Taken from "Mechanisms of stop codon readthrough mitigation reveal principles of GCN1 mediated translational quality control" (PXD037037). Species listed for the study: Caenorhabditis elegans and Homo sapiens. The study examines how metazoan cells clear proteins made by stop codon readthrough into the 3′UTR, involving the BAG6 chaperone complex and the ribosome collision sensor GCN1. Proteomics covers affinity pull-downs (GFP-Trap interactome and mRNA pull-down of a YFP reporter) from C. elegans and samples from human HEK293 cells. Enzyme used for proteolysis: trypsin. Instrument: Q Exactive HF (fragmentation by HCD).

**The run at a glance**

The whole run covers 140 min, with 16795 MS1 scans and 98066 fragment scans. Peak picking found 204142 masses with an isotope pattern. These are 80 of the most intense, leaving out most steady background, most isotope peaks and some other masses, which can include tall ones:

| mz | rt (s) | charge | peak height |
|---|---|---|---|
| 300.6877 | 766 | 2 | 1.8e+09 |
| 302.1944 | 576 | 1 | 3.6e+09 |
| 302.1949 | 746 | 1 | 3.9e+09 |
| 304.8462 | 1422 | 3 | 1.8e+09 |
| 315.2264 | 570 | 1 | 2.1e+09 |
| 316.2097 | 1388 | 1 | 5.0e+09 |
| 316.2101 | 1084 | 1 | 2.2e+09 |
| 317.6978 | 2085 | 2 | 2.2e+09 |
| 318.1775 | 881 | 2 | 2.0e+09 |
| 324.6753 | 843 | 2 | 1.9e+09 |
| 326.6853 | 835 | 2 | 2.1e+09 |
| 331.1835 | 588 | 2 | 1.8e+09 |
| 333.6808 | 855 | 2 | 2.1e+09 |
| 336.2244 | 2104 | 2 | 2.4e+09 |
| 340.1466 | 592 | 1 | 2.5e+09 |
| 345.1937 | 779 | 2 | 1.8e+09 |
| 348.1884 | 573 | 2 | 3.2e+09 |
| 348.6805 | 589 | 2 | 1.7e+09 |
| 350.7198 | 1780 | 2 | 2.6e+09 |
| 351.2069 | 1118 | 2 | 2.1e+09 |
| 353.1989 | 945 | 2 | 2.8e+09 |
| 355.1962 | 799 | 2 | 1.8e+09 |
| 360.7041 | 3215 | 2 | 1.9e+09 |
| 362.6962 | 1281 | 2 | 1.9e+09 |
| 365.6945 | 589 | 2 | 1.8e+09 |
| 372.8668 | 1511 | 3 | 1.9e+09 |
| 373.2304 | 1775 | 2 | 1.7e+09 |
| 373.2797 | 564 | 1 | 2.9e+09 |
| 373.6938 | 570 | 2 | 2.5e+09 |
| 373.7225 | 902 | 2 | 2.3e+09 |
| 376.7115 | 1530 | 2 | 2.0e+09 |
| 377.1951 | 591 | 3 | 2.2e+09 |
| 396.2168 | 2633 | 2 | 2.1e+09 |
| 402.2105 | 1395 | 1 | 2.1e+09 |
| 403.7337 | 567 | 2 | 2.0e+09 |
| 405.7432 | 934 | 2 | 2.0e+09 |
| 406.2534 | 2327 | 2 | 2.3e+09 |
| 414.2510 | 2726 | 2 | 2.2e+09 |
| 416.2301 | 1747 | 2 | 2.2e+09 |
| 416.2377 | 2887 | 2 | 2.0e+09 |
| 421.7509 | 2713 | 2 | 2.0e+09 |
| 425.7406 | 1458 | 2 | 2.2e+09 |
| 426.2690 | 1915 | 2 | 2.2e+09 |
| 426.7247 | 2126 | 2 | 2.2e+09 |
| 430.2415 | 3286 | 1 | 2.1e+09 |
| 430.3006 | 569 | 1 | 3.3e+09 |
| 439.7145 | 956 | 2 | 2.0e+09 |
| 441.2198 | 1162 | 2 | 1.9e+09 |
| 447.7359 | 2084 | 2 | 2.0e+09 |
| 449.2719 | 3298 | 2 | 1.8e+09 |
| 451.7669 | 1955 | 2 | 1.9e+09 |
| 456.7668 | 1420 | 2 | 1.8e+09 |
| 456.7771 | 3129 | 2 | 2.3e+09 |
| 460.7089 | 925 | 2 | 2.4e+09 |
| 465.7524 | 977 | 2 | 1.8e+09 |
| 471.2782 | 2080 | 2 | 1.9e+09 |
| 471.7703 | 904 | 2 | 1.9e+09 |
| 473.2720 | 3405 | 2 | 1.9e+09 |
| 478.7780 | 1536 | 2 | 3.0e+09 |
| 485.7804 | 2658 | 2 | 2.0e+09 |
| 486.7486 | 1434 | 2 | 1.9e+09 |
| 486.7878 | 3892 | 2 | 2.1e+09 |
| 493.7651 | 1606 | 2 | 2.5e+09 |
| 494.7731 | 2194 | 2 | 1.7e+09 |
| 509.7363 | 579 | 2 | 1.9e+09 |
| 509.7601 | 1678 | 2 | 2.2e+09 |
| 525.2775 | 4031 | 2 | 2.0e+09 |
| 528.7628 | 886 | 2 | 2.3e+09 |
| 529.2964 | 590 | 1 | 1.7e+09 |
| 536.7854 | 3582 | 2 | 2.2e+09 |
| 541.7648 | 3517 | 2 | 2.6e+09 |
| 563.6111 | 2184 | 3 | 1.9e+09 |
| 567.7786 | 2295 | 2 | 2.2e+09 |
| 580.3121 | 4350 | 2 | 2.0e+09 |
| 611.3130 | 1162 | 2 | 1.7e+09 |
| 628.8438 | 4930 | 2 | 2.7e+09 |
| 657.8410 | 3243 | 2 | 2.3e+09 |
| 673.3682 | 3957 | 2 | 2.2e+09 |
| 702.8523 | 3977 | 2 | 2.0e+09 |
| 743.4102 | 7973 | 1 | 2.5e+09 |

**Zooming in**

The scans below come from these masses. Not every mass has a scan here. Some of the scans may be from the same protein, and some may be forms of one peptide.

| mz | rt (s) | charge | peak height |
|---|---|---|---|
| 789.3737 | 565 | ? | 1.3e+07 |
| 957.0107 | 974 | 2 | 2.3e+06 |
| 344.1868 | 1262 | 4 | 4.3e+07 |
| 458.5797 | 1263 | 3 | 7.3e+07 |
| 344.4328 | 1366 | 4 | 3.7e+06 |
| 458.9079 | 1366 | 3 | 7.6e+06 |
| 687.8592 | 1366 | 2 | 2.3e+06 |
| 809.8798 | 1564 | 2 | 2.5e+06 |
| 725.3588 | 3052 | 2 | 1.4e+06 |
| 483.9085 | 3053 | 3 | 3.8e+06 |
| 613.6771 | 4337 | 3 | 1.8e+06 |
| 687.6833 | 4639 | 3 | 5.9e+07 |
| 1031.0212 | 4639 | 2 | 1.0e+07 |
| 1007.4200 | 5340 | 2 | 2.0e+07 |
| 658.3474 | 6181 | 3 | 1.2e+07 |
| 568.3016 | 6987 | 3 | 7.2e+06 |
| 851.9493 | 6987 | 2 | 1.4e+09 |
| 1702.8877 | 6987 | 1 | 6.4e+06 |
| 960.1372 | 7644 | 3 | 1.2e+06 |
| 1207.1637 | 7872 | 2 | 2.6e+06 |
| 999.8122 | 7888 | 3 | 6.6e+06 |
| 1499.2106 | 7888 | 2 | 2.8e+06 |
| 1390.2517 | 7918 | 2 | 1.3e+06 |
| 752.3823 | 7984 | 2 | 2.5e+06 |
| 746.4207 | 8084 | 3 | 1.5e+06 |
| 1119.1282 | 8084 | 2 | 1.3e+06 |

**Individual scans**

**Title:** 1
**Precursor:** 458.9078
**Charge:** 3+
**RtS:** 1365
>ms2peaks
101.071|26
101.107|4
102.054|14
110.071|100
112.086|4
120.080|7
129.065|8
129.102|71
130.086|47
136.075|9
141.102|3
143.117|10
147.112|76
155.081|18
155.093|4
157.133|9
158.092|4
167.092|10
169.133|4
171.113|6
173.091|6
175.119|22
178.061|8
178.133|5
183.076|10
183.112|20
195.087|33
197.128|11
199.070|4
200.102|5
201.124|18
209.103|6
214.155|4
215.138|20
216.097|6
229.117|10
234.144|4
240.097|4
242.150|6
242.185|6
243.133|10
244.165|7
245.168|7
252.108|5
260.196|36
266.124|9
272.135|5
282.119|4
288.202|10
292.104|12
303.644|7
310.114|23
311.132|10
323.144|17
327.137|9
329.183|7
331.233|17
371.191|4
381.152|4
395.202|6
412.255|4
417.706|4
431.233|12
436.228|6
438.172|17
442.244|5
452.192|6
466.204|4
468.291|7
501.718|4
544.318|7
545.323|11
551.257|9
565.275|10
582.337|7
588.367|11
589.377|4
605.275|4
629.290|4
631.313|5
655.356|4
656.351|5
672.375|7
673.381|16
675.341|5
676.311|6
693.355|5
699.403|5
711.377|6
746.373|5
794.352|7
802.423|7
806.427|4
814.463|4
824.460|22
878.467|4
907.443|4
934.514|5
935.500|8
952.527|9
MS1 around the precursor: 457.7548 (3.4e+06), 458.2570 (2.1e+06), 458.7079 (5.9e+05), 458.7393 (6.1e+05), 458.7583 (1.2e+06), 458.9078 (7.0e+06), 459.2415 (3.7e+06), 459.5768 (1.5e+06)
Peptide call: LN[Deamidated]GHQLENHALK - confident
Peaks accounted for:
101.07  immonium Q
101.11  immonium K
102.05  immonium E
110.07  immonium H
129.10  y1-18
130.09  y1-17
147.11  y1
201.12  a2
229.12  b2
242.19  y2-18
260.20  y2
310.11  internal N[Deamidated]GH
323.14  internal GHQ
331.23  y3
371.19  internal QLE
381.15  internal ENH
436.23  internal GHQL
438.17  internal N[Deamidated]GHQ
468.29  y4
551.26  b5
582.34  y5
631.31  y11(2+)
711.38  y6
824.46  y7
934.51  y8-18
935.50  y8-17
952.53  y8

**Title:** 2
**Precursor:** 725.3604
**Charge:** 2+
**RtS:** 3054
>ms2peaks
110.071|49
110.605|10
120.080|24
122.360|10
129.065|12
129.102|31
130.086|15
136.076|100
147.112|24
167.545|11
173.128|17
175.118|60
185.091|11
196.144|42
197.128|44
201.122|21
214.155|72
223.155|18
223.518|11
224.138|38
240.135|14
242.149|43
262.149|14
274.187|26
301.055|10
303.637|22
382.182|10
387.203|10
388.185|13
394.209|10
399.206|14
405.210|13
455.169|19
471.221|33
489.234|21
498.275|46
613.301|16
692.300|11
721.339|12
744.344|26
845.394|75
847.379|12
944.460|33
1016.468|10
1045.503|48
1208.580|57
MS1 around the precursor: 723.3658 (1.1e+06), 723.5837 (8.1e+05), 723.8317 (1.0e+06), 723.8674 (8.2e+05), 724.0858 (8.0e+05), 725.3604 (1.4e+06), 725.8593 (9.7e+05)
Peptide call: QLYTVTMDVHSR - confident
Peaks accounted for:
110.07  immonium H
136.08  immonium Y
173.13  internal TV-28
175.12  y1
201.12  internal TV
214.16  a2
224.14  b2-18
242.15  b2
262.15  y2
382.18  y3-17
387.20  b3-18
388.19  b3-17
399.21  y3
405.21  b3
489.23  b4-17
498.28  y4
613.30  y5
744.34  y6
845.39  y7
944.46  y8
1045.50  y9
1208.58  y10

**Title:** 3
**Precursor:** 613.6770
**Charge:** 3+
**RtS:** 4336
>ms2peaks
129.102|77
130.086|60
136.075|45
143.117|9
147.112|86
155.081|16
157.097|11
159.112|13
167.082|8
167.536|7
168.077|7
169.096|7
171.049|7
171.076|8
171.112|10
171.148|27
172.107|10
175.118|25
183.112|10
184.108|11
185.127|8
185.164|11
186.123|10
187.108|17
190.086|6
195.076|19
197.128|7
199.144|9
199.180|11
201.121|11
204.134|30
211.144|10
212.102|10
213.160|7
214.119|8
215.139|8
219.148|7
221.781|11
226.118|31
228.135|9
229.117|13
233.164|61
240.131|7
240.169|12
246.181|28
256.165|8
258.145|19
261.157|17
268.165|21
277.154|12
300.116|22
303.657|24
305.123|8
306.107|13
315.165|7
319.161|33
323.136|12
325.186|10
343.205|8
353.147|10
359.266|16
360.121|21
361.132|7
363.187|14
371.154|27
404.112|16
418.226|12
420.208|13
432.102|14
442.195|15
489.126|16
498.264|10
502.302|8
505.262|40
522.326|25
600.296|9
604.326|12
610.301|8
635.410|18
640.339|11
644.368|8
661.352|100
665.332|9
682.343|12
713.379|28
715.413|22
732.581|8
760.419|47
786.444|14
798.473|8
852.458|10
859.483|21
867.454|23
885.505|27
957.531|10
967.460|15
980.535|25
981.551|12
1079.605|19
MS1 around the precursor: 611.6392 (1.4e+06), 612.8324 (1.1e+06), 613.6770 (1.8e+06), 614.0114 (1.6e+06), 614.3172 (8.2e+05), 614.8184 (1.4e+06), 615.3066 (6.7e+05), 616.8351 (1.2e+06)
Peptide call: IKDEVGAPGIVVGVSVDGK - confident
Peaks accounted for:
129.10  y1-18
130.09  y1-17
147.11  y1
186.12  y2-18
187.11  y2-17
204.13  y2
226.12  internal GAP
228.14  internal VGA
256.17  internal VVG
268.17  internal PGI
319.16  y3
325.19  internal VGAP
418.23  y4
505.26  y5
604.33  y6
661.35  y7
713.38  b7
760.42  y8
859.48  y9
867.45  b9
980.54  b10
1079.61  b11

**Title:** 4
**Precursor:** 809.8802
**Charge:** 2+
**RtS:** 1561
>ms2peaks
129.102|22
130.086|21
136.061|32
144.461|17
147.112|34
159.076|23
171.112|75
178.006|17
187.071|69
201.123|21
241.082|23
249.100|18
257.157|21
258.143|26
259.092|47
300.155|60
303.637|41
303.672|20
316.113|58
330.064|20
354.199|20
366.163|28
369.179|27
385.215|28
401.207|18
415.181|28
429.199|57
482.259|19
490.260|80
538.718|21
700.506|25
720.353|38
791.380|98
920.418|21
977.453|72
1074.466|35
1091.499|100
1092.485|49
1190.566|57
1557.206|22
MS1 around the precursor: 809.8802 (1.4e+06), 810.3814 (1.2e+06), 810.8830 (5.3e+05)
Peptide call: LGEEVNGEATESQQK - confident
Peaks accounted for:
129.10  y1-18
130.09  y1-17
147.11  y1
159.08  internal GE-28
171.11  b2
187.07  internal GE
241.08  internal EE-18
258.14  y2-17
259.09  internal EE
300.16  b3
316.11  internal GEE
385.22  y3-18
415.18  internal GEEV
429.20  b4
490.26  y4
720.35  y6
791.38  y7
920.42  y8
977.45  y9
1074.47  y10-17
1091.50  y10
1190.57  y11

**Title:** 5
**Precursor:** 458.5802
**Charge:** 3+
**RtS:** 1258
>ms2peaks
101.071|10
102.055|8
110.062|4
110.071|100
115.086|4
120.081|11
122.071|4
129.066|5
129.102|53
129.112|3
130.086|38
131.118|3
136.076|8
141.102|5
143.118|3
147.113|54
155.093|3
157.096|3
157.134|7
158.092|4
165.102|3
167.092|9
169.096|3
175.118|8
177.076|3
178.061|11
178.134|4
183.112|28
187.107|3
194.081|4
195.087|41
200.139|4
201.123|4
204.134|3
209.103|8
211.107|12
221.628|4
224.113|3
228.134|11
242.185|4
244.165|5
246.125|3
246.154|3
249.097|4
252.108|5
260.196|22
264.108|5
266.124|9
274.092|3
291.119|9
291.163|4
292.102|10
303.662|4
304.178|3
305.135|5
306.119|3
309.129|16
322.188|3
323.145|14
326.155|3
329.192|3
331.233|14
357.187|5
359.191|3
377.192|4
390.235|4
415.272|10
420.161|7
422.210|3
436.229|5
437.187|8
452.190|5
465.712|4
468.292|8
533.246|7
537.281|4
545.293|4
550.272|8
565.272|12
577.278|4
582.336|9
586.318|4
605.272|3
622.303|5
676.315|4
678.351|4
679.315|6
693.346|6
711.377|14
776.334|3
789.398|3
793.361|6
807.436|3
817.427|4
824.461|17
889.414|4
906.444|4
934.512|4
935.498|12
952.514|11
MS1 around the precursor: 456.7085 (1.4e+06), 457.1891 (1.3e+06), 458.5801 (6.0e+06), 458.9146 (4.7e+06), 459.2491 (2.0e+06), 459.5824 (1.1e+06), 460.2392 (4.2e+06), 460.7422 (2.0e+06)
Relative to scan 1, the neutral mass is about 0.98 Da lighter. The peaks in common include that scan's y1, y2, y3, y4, y5, y6, y7 and y8. Shifted by that mass: scan 1's b2 to 228.13, b5 to 550.27.
Peptide call: LNGHQLENHALK - confident
Peaks accounted for:
101.07  immonium Q
102.06  immonium E
110.07  immonium H
129.10  y1-18
130.09  y1-17
147.11  y1
167.09  internal GH-28
195.09  internal GH
200.14  a2
209.10  internal HA
211.11  b2-17
224.11  internal NH-28
228.13  b2
242.19  y2-18
252.11  internal NH
260.20  y2
266.12  internal HQ
309.13  internal NGH
322.19  internal HAL
323.15  internal GHQ
331.23  y3
422.21  b4
436.23  internal GHQL
437.19  internal NGHQ
452.19  internal ENHA
468.29  y4
533.25  b5-17
545.29  y9(2+)
550.27  b5
582.34  y5
711.38  y6
807.44  y7-17
824.46  y7
889.41  b8-17
906.44  b8
934.51  y8-18
935.50  y8-17
952.51  y8

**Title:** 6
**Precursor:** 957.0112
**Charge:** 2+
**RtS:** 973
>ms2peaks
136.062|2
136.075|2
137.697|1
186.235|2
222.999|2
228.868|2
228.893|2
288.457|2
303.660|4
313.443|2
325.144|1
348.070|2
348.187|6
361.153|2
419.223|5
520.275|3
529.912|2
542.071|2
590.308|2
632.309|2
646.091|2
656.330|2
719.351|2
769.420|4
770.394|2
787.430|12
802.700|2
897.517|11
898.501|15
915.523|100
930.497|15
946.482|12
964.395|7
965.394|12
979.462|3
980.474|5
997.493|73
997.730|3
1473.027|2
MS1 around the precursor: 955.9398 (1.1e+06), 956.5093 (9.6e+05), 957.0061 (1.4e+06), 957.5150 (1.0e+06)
Peptide call: no peptide assigned

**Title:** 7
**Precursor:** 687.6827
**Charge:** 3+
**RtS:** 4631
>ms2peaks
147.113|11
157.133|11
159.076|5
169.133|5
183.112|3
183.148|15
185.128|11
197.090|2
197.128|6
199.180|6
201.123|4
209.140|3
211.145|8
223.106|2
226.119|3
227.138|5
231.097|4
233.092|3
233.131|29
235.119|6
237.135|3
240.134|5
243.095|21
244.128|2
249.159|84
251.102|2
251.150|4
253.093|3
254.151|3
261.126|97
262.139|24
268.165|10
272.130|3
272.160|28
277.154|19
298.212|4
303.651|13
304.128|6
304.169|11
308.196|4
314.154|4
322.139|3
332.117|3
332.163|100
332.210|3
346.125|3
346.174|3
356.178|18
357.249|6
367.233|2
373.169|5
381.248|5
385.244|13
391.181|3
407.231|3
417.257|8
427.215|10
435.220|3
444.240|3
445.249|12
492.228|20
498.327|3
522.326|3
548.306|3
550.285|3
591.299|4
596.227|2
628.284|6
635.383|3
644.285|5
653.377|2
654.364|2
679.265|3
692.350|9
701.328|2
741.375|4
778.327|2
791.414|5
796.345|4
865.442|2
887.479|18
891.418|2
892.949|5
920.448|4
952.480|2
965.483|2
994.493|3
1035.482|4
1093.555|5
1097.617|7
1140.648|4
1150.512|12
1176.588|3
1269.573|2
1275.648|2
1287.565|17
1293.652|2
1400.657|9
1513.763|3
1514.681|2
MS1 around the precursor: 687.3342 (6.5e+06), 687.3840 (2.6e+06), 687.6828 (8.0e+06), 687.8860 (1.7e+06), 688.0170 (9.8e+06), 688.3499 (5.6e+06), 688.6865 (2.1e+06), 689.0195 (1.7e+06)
Peptide call: IYSALILHDDEVTVTEDK - confident
Peaks accounted for:
147.11  y1
244.13  y2-18
249.16  a2
254.15  internal SAL-18
262.14  y2
272.16  internal SAL
277.15  b2
298.21  internal ALI
304.13  internal YSA-18
322.14  internal YSA
346.13  internal TED
346.17  b3-18
373.17  y3-18
385.24  internal SALI
391.18  y3
407.23  a4
435.22  b4
492.23  y4
548.31  b5
591.30  y5
644.29  y11(2+)
692.35  y6
791.41  y7
892.95  y16(2+)
920.45  y8
965.48  y17-18(2+)
1035.48  y9
1150.51  y10
1269.57  y11-18
1287.57  y11
1400.66  y12

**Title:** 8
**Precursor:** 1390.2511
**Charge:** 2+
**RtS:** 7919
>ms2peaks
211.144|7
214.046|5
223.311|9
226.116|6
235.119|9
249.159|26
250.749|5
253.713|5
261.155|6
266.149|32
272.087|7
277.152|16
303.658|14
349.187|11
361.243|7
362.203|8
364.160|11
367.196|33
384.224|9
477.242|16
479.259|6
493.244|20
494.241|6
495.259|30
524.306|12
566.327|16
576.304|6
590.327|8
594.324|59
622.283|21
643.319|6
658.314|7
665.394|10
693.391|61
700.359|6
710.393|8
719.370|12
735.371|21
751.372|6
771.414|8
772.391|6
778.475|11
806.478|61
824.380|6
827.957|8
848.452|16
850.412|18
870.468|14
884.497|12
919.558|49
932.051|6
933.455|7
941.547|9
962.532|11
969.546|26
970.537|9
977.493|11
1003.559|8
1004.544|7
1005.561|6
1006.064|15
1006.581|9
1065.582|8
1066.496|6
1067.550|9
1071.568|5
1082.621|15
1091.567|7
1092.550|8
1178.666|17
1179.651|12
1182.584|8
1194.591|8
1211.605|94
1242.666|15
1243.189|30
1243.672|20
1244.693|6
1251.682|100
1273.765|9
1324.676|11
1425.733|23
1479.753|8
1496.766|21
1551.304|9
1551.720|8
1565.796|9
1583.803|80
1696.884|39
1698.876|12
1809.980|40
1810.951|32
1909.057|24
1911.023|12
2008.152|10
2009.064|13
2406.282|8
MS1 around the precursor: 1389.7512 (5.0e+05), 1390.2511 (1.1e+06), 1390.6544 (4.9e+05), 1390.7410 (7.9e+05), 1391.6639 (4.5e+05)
Peptide call: YLPPATQVVLISATLPHEILEMTNK via the M+1 peak - fairly confident
Peaks accounted for:
211.14  internal LP
235.12  internal PH
249.16  a2
261.16  y2
266.15  internal PPA
277.15  b2
362.20  y3
364.16  internal PHE
367.20  internal PPAT
477.24  internal LPHE
493.24  y4
590.33  internal PHEIL
594.32  internal PPATQV
622.28  y5
719.37  internal PHEILE
735.37  y6
771.41  b7
848.45  y7
870.47  b8
941.55  a9
969.55  b9
977.49  y8
1004.54  y18(2+)
1065.58  b10-17
1082.62  b10
1178.67  b11-17
1194.59  y10-17
1211.61  y10
1242.67  y23-18(2+)
1243.19  y23-17(2+)
1251.68  y23(2+)
1324.68  y11
1425.73  y12
1479.75  y13-17
1496.77  y13
1565.80  y14-18
1583.80  y14
1696.88  y15
1809.98  y16
1909.06  y17

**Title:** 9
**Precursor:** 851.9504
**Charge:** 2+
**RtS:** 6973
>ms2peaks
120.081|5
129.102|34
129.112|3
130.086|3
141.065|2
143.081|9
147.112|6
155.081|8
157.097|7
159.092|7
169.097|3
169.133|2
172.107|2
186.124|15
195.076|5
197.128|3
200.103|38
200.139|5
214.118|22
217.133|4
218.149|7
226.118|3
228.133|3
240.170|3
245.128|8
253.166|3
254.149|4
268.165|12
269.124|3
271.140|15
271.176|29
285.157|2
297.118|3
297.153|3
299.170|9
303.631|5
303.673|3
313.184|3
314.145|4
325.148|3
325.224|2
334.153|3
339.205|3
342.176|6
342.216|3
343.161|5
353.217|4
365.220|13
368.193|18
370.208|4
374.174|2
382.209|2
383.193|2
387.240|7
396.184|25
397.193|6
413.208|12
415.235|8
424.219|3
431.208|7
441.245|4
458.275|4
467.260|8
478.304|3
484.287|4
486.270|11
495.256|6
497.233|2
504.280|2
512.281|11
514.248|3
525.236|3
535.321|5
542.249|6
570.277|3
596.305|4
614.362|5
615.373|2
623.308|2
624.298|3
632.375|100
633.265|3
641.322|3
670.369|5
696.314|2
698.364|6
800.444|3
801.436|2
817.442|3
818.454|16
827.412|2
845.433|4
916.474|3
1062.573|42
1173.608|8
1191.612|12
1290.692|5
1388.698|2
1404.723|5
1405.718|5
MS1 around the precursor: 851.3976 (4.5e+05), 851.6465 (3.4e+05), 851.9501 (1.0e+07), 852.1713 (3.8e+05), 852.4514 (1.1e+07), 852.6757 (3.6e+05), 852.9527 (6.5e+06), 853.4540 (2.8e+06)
Peptide call: AAGVNVEPFWPGLFAK - confident
Peaks accounted for:
120.08  immonium F
129.10  y1-18
130.09  y1-17
143.08  b2
147.11  y1
155.08  internal PG
157.10  internal GV
159.09  immonium W
172.11  a3
186.12  internal VN-28
200.10  b3
200.14  y2-18
214.12  internal VN
217.13  internal PF-28
218.15  y2
228.13  internal AGV
245.13  internal PF
268.17  internal PGL
271.14  internal GVN
271.18  a4
299.17  b4
313.18  internal VNV
325.15  internal NVE-18
334.15  internal FW
342.18  internal AGVN
343.16  internal NVE
365.22  y3
370.21  internal GVNV
396.18  b5-17
413.21  b5
415.24  internal PGLF
431.21  internal PFW
478.30  y4
484.29  a6
486.27  internal PGLFA
495.26  b6-17
512.28  b6
535.32  y5
596.31  y10(2+)
623.31  b7-18
624.30  b7-17
632.38  y6
641.32  b7
698.36  internal PFWPGL
801.44  y7-17
818.45  y7
1062.57  y9
1173.61  y10-18
1191.61  y10
1290.69  y11
1404.72  y12
1405.72  y12 13C

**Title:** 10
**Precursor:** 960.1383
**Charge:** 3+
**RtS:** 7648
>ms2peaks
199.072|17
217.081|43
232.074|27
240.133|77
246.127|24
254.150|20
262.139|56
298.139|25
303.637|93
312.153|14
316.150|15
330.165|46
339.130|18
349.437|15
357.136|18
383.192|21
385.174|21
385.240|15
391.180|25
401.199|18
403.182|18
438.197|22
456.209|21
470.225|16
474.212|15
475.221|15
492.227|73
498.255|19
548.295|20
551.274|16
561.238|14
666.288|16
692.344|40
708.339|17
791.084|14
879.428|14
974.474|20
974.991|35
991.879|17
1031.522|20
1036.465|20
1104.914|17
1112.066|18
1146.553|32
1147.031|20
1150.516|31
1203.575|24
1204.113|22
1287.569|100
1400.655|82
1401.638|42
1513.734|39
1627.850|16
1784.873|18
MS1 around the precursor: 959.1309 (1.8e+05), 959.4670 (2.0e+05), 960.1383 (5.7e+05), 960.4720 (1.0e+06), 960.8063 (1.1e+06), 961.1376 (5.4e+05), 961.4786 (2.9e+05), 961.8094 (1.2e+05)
Compared with scan 7, the neutral mass is about 817.37 Da heavier. Recurring here: that scan's y2, y3, y4, y6, y10, y11 and y12.
Peptide call: ASVSELAC[Carbamidomethyl]IYSALILHDDEVTVTEDK - fairly confident
Peaks accounted for:
199.07  internal SE-18
217.08  internal SE
232.07  internal AC[Carbamidomethyl]
240.13  b3-18
262.14  y2
298.14  internal VSE-18
312.15  internal SEL-18
316.15  internal VSE
330.17  internal SEL
391.18  y3
401.20  internal SELA
403.18  internal SVSE
456.21  b5-18
474.21  b5
492.23  y4
692.34  y6
974.47  y17(2+)
1146.55  y20(2+)
1150.52  y10
1287.57  y11
1400.66  y12
1513.73  y13
1784.87  y16

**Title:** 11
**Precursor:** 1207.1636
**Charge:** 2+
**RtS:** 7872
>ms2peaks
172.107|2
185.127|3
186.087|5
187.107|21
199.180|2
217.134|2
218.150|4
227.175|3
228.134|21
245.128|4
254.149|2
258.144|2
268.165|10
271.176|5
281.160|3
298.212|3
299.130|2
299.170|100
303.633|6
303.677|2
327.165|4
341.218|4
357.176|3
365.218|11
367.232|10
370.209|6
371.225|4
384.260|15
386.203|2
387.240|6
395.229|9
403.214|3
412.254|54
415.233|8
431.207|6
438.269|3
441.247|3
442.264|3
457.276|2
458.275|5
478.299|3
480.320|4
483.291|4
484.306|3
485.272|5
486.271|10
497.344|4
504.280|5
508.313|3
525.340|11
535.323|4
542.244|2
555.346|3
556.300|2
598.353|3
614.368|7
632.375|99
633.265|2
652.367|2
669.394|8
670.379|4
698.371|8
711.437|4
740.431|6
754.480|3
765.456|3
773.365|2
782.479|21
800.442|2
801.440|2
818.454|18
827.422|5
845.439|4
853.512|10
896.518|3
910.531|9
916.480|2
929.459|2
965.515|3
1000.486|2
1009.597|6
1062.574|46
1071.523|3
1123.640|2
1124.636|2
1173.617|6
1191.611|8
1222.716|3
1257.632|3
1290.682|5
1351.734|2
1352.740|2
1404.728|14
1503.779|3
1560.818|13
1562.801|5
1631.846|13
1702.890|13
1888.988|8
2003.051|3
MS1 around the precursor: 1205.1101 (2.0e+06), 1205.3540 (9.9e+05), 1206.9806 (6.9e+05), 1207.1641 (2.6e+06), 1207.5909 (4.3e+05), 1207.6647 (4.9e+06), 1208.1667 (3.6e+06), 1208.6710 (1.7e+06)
Compared with scan 9, this peptide measures about 710.43 Da heavier. The peaks in common include scan 9's y4, y5, y6, y7, y9, y10, y11 and y12. Moved by the same mass: scan 9's b2 to 853.51 (b8 here), b3 to 910.53 (b9 here), b4 to 1009.60 (b10 here), b5 to 1123.64 (b11 here), b6 to 1222.72 (b12 here).
Peptide call: INALIK[Carboxymethyl]AAGVNVEPFWPGLFAK - leaning
Peaks accounted for:
185.13  internal AL
186.09  internal NA
199.18  internal LI-28
217.13  internal PF-28
218.15  y2
227.18  internal LI
228.13  b2
245.13  internal PF
258.14  internal K[Carboxymethyl]A
268.17  internal PGL
271.18  a3
281.16  b3-18
298.21  internal ALI
299.17  b3
365.22  y3
370.21  internal GVNV
371.23  internal IK[Carboxymethyl]A
384.26  a4
386.20  internal K[Carboxymethyl]AAG
395.23  b4-17
412.25  b4
415.23  internal PGLF
431.21  internal PFW
442.26  internal IK[Carboxymethyl]AA
478.30  y4
486.27  internal PGLFA
497.34  a5
508.31  b5-17
525.34  b5
535.32  y5
632.38  y6
711.44  b6
754.48  a7
765.46  b7-17
782.48  b7
818.45  y7
853.51  b8
910.53  b9
965.52  y8
1009.60  b10
1062.57  y9
1123.64  b11
1124.64  b11 13C
1173.62  y10-18
1191.61  y10
1222.72  b12
1290.68  y11
1404.73  y12
1560.82  y14
1631.85  y15
1702.89  y16
1888.99  y17

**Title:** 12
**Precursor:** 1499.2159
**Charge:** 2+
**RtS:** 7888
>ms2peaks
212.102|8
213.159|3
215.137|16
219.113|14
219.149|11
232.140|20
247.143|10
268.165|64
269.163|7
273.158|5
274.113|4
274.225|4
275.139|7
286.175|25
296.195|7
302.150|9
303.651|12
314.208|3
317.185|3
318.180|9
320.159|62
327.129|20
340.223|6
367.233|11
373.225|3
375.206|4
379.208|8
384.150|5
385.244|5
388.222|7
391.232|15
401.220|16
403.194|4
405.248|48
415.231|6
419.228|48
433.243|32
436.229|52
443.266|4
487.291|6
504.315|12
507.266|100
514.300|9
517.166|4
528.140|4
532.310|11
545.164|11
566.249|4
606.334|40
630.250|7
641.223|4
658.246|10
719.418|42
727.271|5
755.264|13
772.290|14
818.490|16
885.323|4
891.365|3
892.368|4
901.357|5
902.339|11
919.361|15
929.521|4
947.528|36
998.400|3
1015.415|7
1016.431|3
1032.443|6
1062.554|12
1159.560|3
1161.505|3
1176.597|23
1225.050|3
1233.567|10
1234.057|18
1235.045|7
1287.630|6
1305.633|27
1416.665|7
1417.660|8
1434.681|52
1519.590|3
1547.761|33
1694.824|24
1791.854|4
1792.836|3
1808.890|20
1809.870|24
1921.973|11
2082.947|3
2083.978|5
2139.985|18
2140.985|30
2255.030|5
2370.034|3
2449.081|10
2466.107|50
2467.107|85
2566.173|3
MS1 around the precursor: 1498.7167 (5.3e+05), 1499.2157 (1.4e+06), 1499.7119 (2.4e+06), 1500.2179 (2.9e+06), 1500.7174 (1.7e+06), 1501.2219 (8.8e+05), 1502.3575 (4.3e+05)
Peptide call: ITAFVPNDGC[Carbamidomethyl]LN[Deamidated]FIEENDEVLVAGFGR - fairly confident
Peaks accounted for:
212.10  internal PN
213.16  internal VL
215.14  b2
219.11  internal AF
219.15  internal FV-28
232.14  y2
247.14  internal FV
268.17  b3-18
286.18  b3
302.15  internal TAF-18
318.18  internal AFV
320.16  internal TAF
327.13  internal PND
379.21  y3
384.15  internal PNDG
405.25  a4
415.23  b4-18
419.23  internal TAFV
433.24  b4
436.23  y4
504.32  a5
507.27  y5
514.30  b5-18
532.31  b5
606.33  y6
719.42  y7
818.49  y8
929.52  y9-18
947.53  y9
1062.55  y10
1159.56  y11-17
1176.60  y11
1225.05  y22-17(2+)
1233.57  y22(2+)
1287.63  y12-18
1305.63  y12
1416.67  y13-18
1417.66  y13-17
1434.68  y13
1547.76  y14
1694.82  y15
1791.85  y16-18
1792.84  y16-17
1809.87  y16
2082.95  y18
2139.99  y19
2140.99  y19 13C
2255.03  y20
2449.08  y22-17
2466.11  y22
2467.11  y22 13C

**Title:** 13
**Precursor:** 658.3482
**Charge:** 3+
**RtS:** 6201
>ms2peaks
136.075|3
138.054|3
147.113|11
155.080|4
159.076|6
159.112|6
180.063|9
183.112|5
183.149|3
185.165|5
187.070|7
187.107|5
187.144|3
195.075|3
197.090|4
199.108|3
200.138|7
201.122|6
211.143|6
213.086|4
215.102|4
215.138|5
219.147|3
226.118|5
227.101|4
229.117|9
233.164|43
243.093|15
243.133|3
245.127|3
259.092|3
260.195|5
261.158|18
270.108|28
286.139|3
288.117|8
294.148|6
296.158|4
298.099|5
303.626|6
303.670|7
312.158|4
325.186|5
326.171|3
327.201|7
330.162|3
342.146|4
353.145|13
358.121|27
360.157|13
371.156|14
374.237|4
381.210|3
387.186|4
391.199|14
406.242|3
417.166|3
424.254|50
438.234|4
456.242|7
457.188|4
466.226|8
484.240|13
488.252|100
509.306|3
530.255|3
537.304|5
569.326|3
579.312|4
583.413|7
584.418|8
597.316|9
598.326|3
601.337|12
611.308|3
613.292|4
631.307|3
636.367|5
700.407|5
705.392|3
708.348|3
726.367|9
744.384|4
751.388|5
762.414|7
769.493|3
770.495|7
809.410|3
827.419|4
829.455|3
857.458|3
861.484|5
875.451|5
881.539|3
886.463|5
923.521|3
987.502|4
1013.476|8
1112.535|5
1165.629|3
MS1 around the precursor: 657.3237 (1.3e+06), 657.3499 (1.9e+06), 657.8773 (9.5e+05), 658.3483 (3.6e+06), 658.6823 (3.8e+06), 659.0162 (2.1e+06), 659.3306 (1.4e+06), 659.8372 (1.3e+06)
Peptide call: IFPGDTILETGEVIPPM[Oxidation]K - confident
Peaks accounted for:
147.11  y1
233.16  a2
261.16  b2
270.11  internal PGD
286.14  internal GEV
288.12  internal ETG
294.15  y2
327.20  y3-64
342.15  internal PPM[Oxidation]
371.16  internal PGDT
387.19  internal GDTI
391.20  y3
424.25  y4-64
484.24  internal PGDTI
488.25  y4
530.26  b5
601.34  y5
613.29  b6-18
631.31  b6
700.41  y6
744.38  b7
829.46  y7
886.46  y8
923.52  y9-64
987.50  y9

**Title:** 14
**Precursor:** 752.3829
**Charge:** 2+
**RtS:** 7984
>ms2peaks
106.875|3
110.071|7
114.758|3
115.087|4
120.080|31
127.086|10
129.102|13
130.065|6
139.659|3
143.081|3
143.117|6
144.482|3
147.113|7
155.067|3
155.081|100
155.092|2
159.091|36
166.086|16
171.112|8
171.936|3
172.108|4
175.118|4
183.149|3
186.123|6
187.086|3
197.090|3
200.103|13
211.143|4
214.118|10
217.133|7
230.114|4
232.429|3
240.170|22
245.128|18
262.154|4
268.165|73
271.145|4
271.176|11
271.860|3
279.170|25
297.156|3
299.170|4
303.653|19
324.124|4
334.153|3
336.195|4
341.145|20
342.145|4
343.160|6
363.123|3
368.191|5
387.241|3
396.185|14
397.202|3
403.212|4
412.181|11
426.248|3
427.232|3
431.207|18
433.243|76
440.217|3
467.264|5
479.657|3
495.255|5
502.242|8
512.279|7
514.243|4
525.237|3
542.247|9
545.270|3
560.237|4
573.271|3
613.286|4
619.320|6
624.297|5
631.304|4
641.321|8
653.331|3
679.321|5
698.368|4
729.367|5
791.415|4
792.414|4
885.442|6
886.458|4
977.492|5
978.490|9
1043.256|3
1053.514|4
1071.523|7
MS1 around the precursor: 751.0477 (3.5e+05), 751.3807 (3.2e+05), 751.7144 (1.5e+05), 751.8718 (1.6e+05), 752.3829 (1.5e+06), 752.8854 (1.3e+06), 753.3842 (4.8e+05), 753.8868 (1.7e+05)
Against scan 9, the neutral mass is about 199.13 Da lighter. The peaks in common include scan 9's b2, b3, b4, b6 and b7. Moved by the same mass: that scan's y3 to 166.09 (y1 here), y4 to 279.17 (y2 here), y5 to 336.20 (y3 here), y6 to 433.24 (y4 here), y7 to 619.32 (y5 here).
Peptide call: AAGVNVEPFWPGLF - confident
Peaks accounted for:
115.09  a2
120.08  immonium F
143.08  b2
159.09  immonium W
166.09  y1
172.11  a3
200.10  b3
268.17  internal PGL
271.18  a4
279.17  y2
299.17  b4
336.20  y3
343.16  internal NVE
396.19  b5-17
431.21  internal PFW
433.24  y4
495.26  b6-17
512.28  b6
619.32  y5
624.30  b7-17
641.32  b7
698.37  internal PFWPGL
885.44  b9
1053.51  b10-18
1071.52  b10

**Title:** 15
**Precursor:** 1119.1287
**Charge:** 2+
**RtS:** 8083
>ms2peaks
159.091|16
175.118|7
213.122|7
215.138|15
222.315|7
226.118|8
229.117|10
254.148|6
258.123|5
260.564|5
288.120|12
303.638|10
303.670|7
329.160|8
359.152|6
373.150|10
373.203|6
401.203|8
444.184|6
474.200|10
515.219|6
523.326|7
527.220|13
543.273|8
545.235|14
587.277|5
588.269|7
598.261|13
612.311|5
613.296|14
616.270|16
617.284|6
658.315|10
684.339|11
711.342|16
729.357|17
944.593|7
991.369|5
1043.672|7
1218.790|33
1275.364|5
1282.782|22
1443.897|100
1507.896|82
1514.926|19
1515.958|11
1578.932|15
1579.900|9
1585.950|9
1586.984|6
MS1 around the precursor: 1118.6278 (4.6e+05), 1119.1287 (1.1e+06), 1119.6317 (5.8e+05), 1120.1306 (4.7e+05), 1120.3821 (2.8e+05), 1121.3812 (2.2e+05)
Peptide call: LTGEWAAPGAPAAVALVLM[Oxidation]LLR via the M+1 peak - fairly confident
Peaks accounted for:
159.09  immonium W
175.12  y1
215.14  b2
226.12  internal APG
254.15  b3-18
288.12  internal TGE
329.16  internal WAA
373.15  internal GEW
401.20  b4
444.18  internal GEWA
474.20  internal TGEW
587.28  b5
658.32  b6
711.34  b7-18
729.36  b7
944.59  y8
1043.67  y9
1218.79  y12-64
1282.78  y12
1443.90  y15-64
1507.90  y15
1514.93  y16-64
1578.93  y16

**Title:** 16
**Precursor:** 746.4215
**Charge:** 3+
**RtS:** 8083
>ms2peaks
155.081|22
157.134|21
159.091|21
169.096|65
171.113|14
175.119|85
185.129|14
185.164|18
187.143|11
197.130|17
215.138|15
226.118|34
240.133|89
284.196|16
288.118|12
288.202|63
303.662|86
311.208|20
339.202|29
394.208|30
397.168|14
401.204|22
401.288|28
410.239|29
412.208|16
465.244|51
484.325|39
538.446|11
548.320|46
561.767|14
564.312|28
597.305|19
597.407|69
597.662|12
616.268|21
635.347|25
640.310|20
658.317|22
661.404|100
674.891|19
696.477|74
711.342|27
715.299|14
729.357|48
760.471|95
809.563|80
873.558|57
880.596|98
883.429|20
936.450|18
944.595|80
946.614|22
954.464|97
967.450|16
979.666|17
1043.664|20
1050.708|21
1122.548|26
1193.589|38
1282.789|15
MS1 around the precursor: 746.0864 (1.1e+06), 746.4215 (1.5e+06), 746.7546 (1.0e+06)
Peptide call: LTGEWAAPGAPAAVALVLM[Oxidation]LLR via the M+1 peak - confident
Peaks accounted for:
155.08  internal PG
157.13  internal AL-28
159.09  immonium W
169.10  internal AP
171.11  internal AV
175.12  y1
185.13  internal AL
187.14  a2
197.13  b2-18
215.14  b2
226.12  internal APG
240.13  internal AAP
284.20  internal VAL
288.12  internal TGE
288.20  y2
339.20  internal PAAV
394.21  internal PGAPA
401.20  b4
401.29  y3
410.24  internal PAAVA
465.24  internal PGAPAA
484.33  y4-64
548.32  y4
597.41  y5-64
640.31  b6-18
658.32  b6
661.40  y5
696.48  y6-64
711.34  b7-18
729.36  b7
760.47  y6
809.56  y7-64
873.56  y7
880.60  y8-64
883.43  b9
936.45  b10-18
944.60  y8
954.46  b10
979.67  y9-64
1043.66  y9
1122.55  b12
1193.59  b13
1282.79  y12

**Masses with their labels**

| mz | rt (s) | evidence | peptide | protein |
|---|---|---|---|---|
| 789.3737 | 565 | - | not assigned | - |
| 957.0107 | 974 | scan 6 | not assigned | - |
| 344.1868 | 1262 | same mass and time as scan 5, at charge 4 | LNGHQLENHALK | IGF2BP1 |
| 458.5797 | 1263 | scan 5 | LNGHQLENHALK | IGF2BP1 |
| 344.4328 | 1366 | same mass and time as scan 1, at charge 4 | LN[Deamidated]GHQLENHALK | IGF2BP1 |
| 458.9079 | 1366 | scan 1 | LN[Deamidated]GHQLENHALK | IGF2BP1 |
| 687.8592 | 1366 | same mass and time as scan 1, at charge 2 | LN[Deamidated]GHQLENHALK | IGF2BP1 |
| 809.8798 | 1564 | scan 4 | LGEEVNGEATESQQK | EXD2 |
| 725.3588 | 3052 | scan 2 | QLYTVTMDVHSR | NAT10 |
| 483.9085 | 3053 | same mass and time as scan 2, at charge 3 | QLYTVTMDVHSR | NAT10 |
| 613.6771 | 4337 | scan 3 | IKDEVGAPGIVVGVSVDGK | LACTB |
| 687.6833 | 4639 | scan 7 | IYSALILHDDEVTVTEDK | RPLP1 |
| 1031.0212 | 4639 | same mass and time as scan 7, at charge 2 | IYSALILHDDEVTVTEDK | RPLP1 |
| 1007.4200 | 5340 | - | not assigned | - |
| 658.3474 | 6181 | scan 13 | IFPGDTILETGEVIPPM[Oxidation]K | NDUFB6 |
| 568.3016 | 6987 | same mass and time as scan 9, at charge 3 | AAGVNVEPFWPGLFAK | RPLP1 |
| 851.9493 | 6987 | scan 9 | AAGVNVEPFWPGLFAK | RPLP1 |
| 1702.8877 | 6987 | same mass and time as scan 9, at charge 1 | AAGVNVEPFWPGLFAK | RPLP1 |
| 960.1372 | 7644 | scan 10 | ASVSELAC[Carbamidomethyl]IYSALILHDDEVTVTEDK | RPLP1 |
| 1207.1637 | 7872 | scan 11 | INALIK[Carboxymethyl]AAGVNVEPFWPGLFAK (uncertain) | RPLP1, if the peptide is right |
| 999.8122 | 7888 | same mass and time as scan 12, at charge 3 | ITAFVPNDGC[Carbamidomethyl]LN[Deamidated]FIEENDEVLVAGFGR | RPS23 |
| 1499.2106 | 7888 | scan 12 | ITAFVPNDGC[Carbamidomethyl]LN[Deamidated]FIEENDEVLVAGFGR | RPS23 |
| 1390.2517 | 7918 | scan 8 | YLPPATQVVLISATLPHEILEMTNK via the M+1 peak | EIF4A3 |
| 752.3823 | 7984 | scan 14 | AAGVNVEPFWPGLF | RPLP1 |
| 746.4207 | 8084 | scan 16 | LTGEWAAPGAPAAVALVLM[Oxidation]LLR via the M+1 peak | CDKN2A |
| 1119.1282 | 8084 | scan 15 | LTGEWAAPGAPAAVALVLM[Oxidation]LLR via the M+1 peak | CDKN2A |

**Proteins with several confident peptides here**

- Scans 7, 9, 10 and 14: 4 peptides of Large ribosomal subunit protein P1 (RPLP1, P05386, Homo sapiens). These scans cover residues 2-27 and 34-49 of its 114 residues. Scan 11 may belong here too.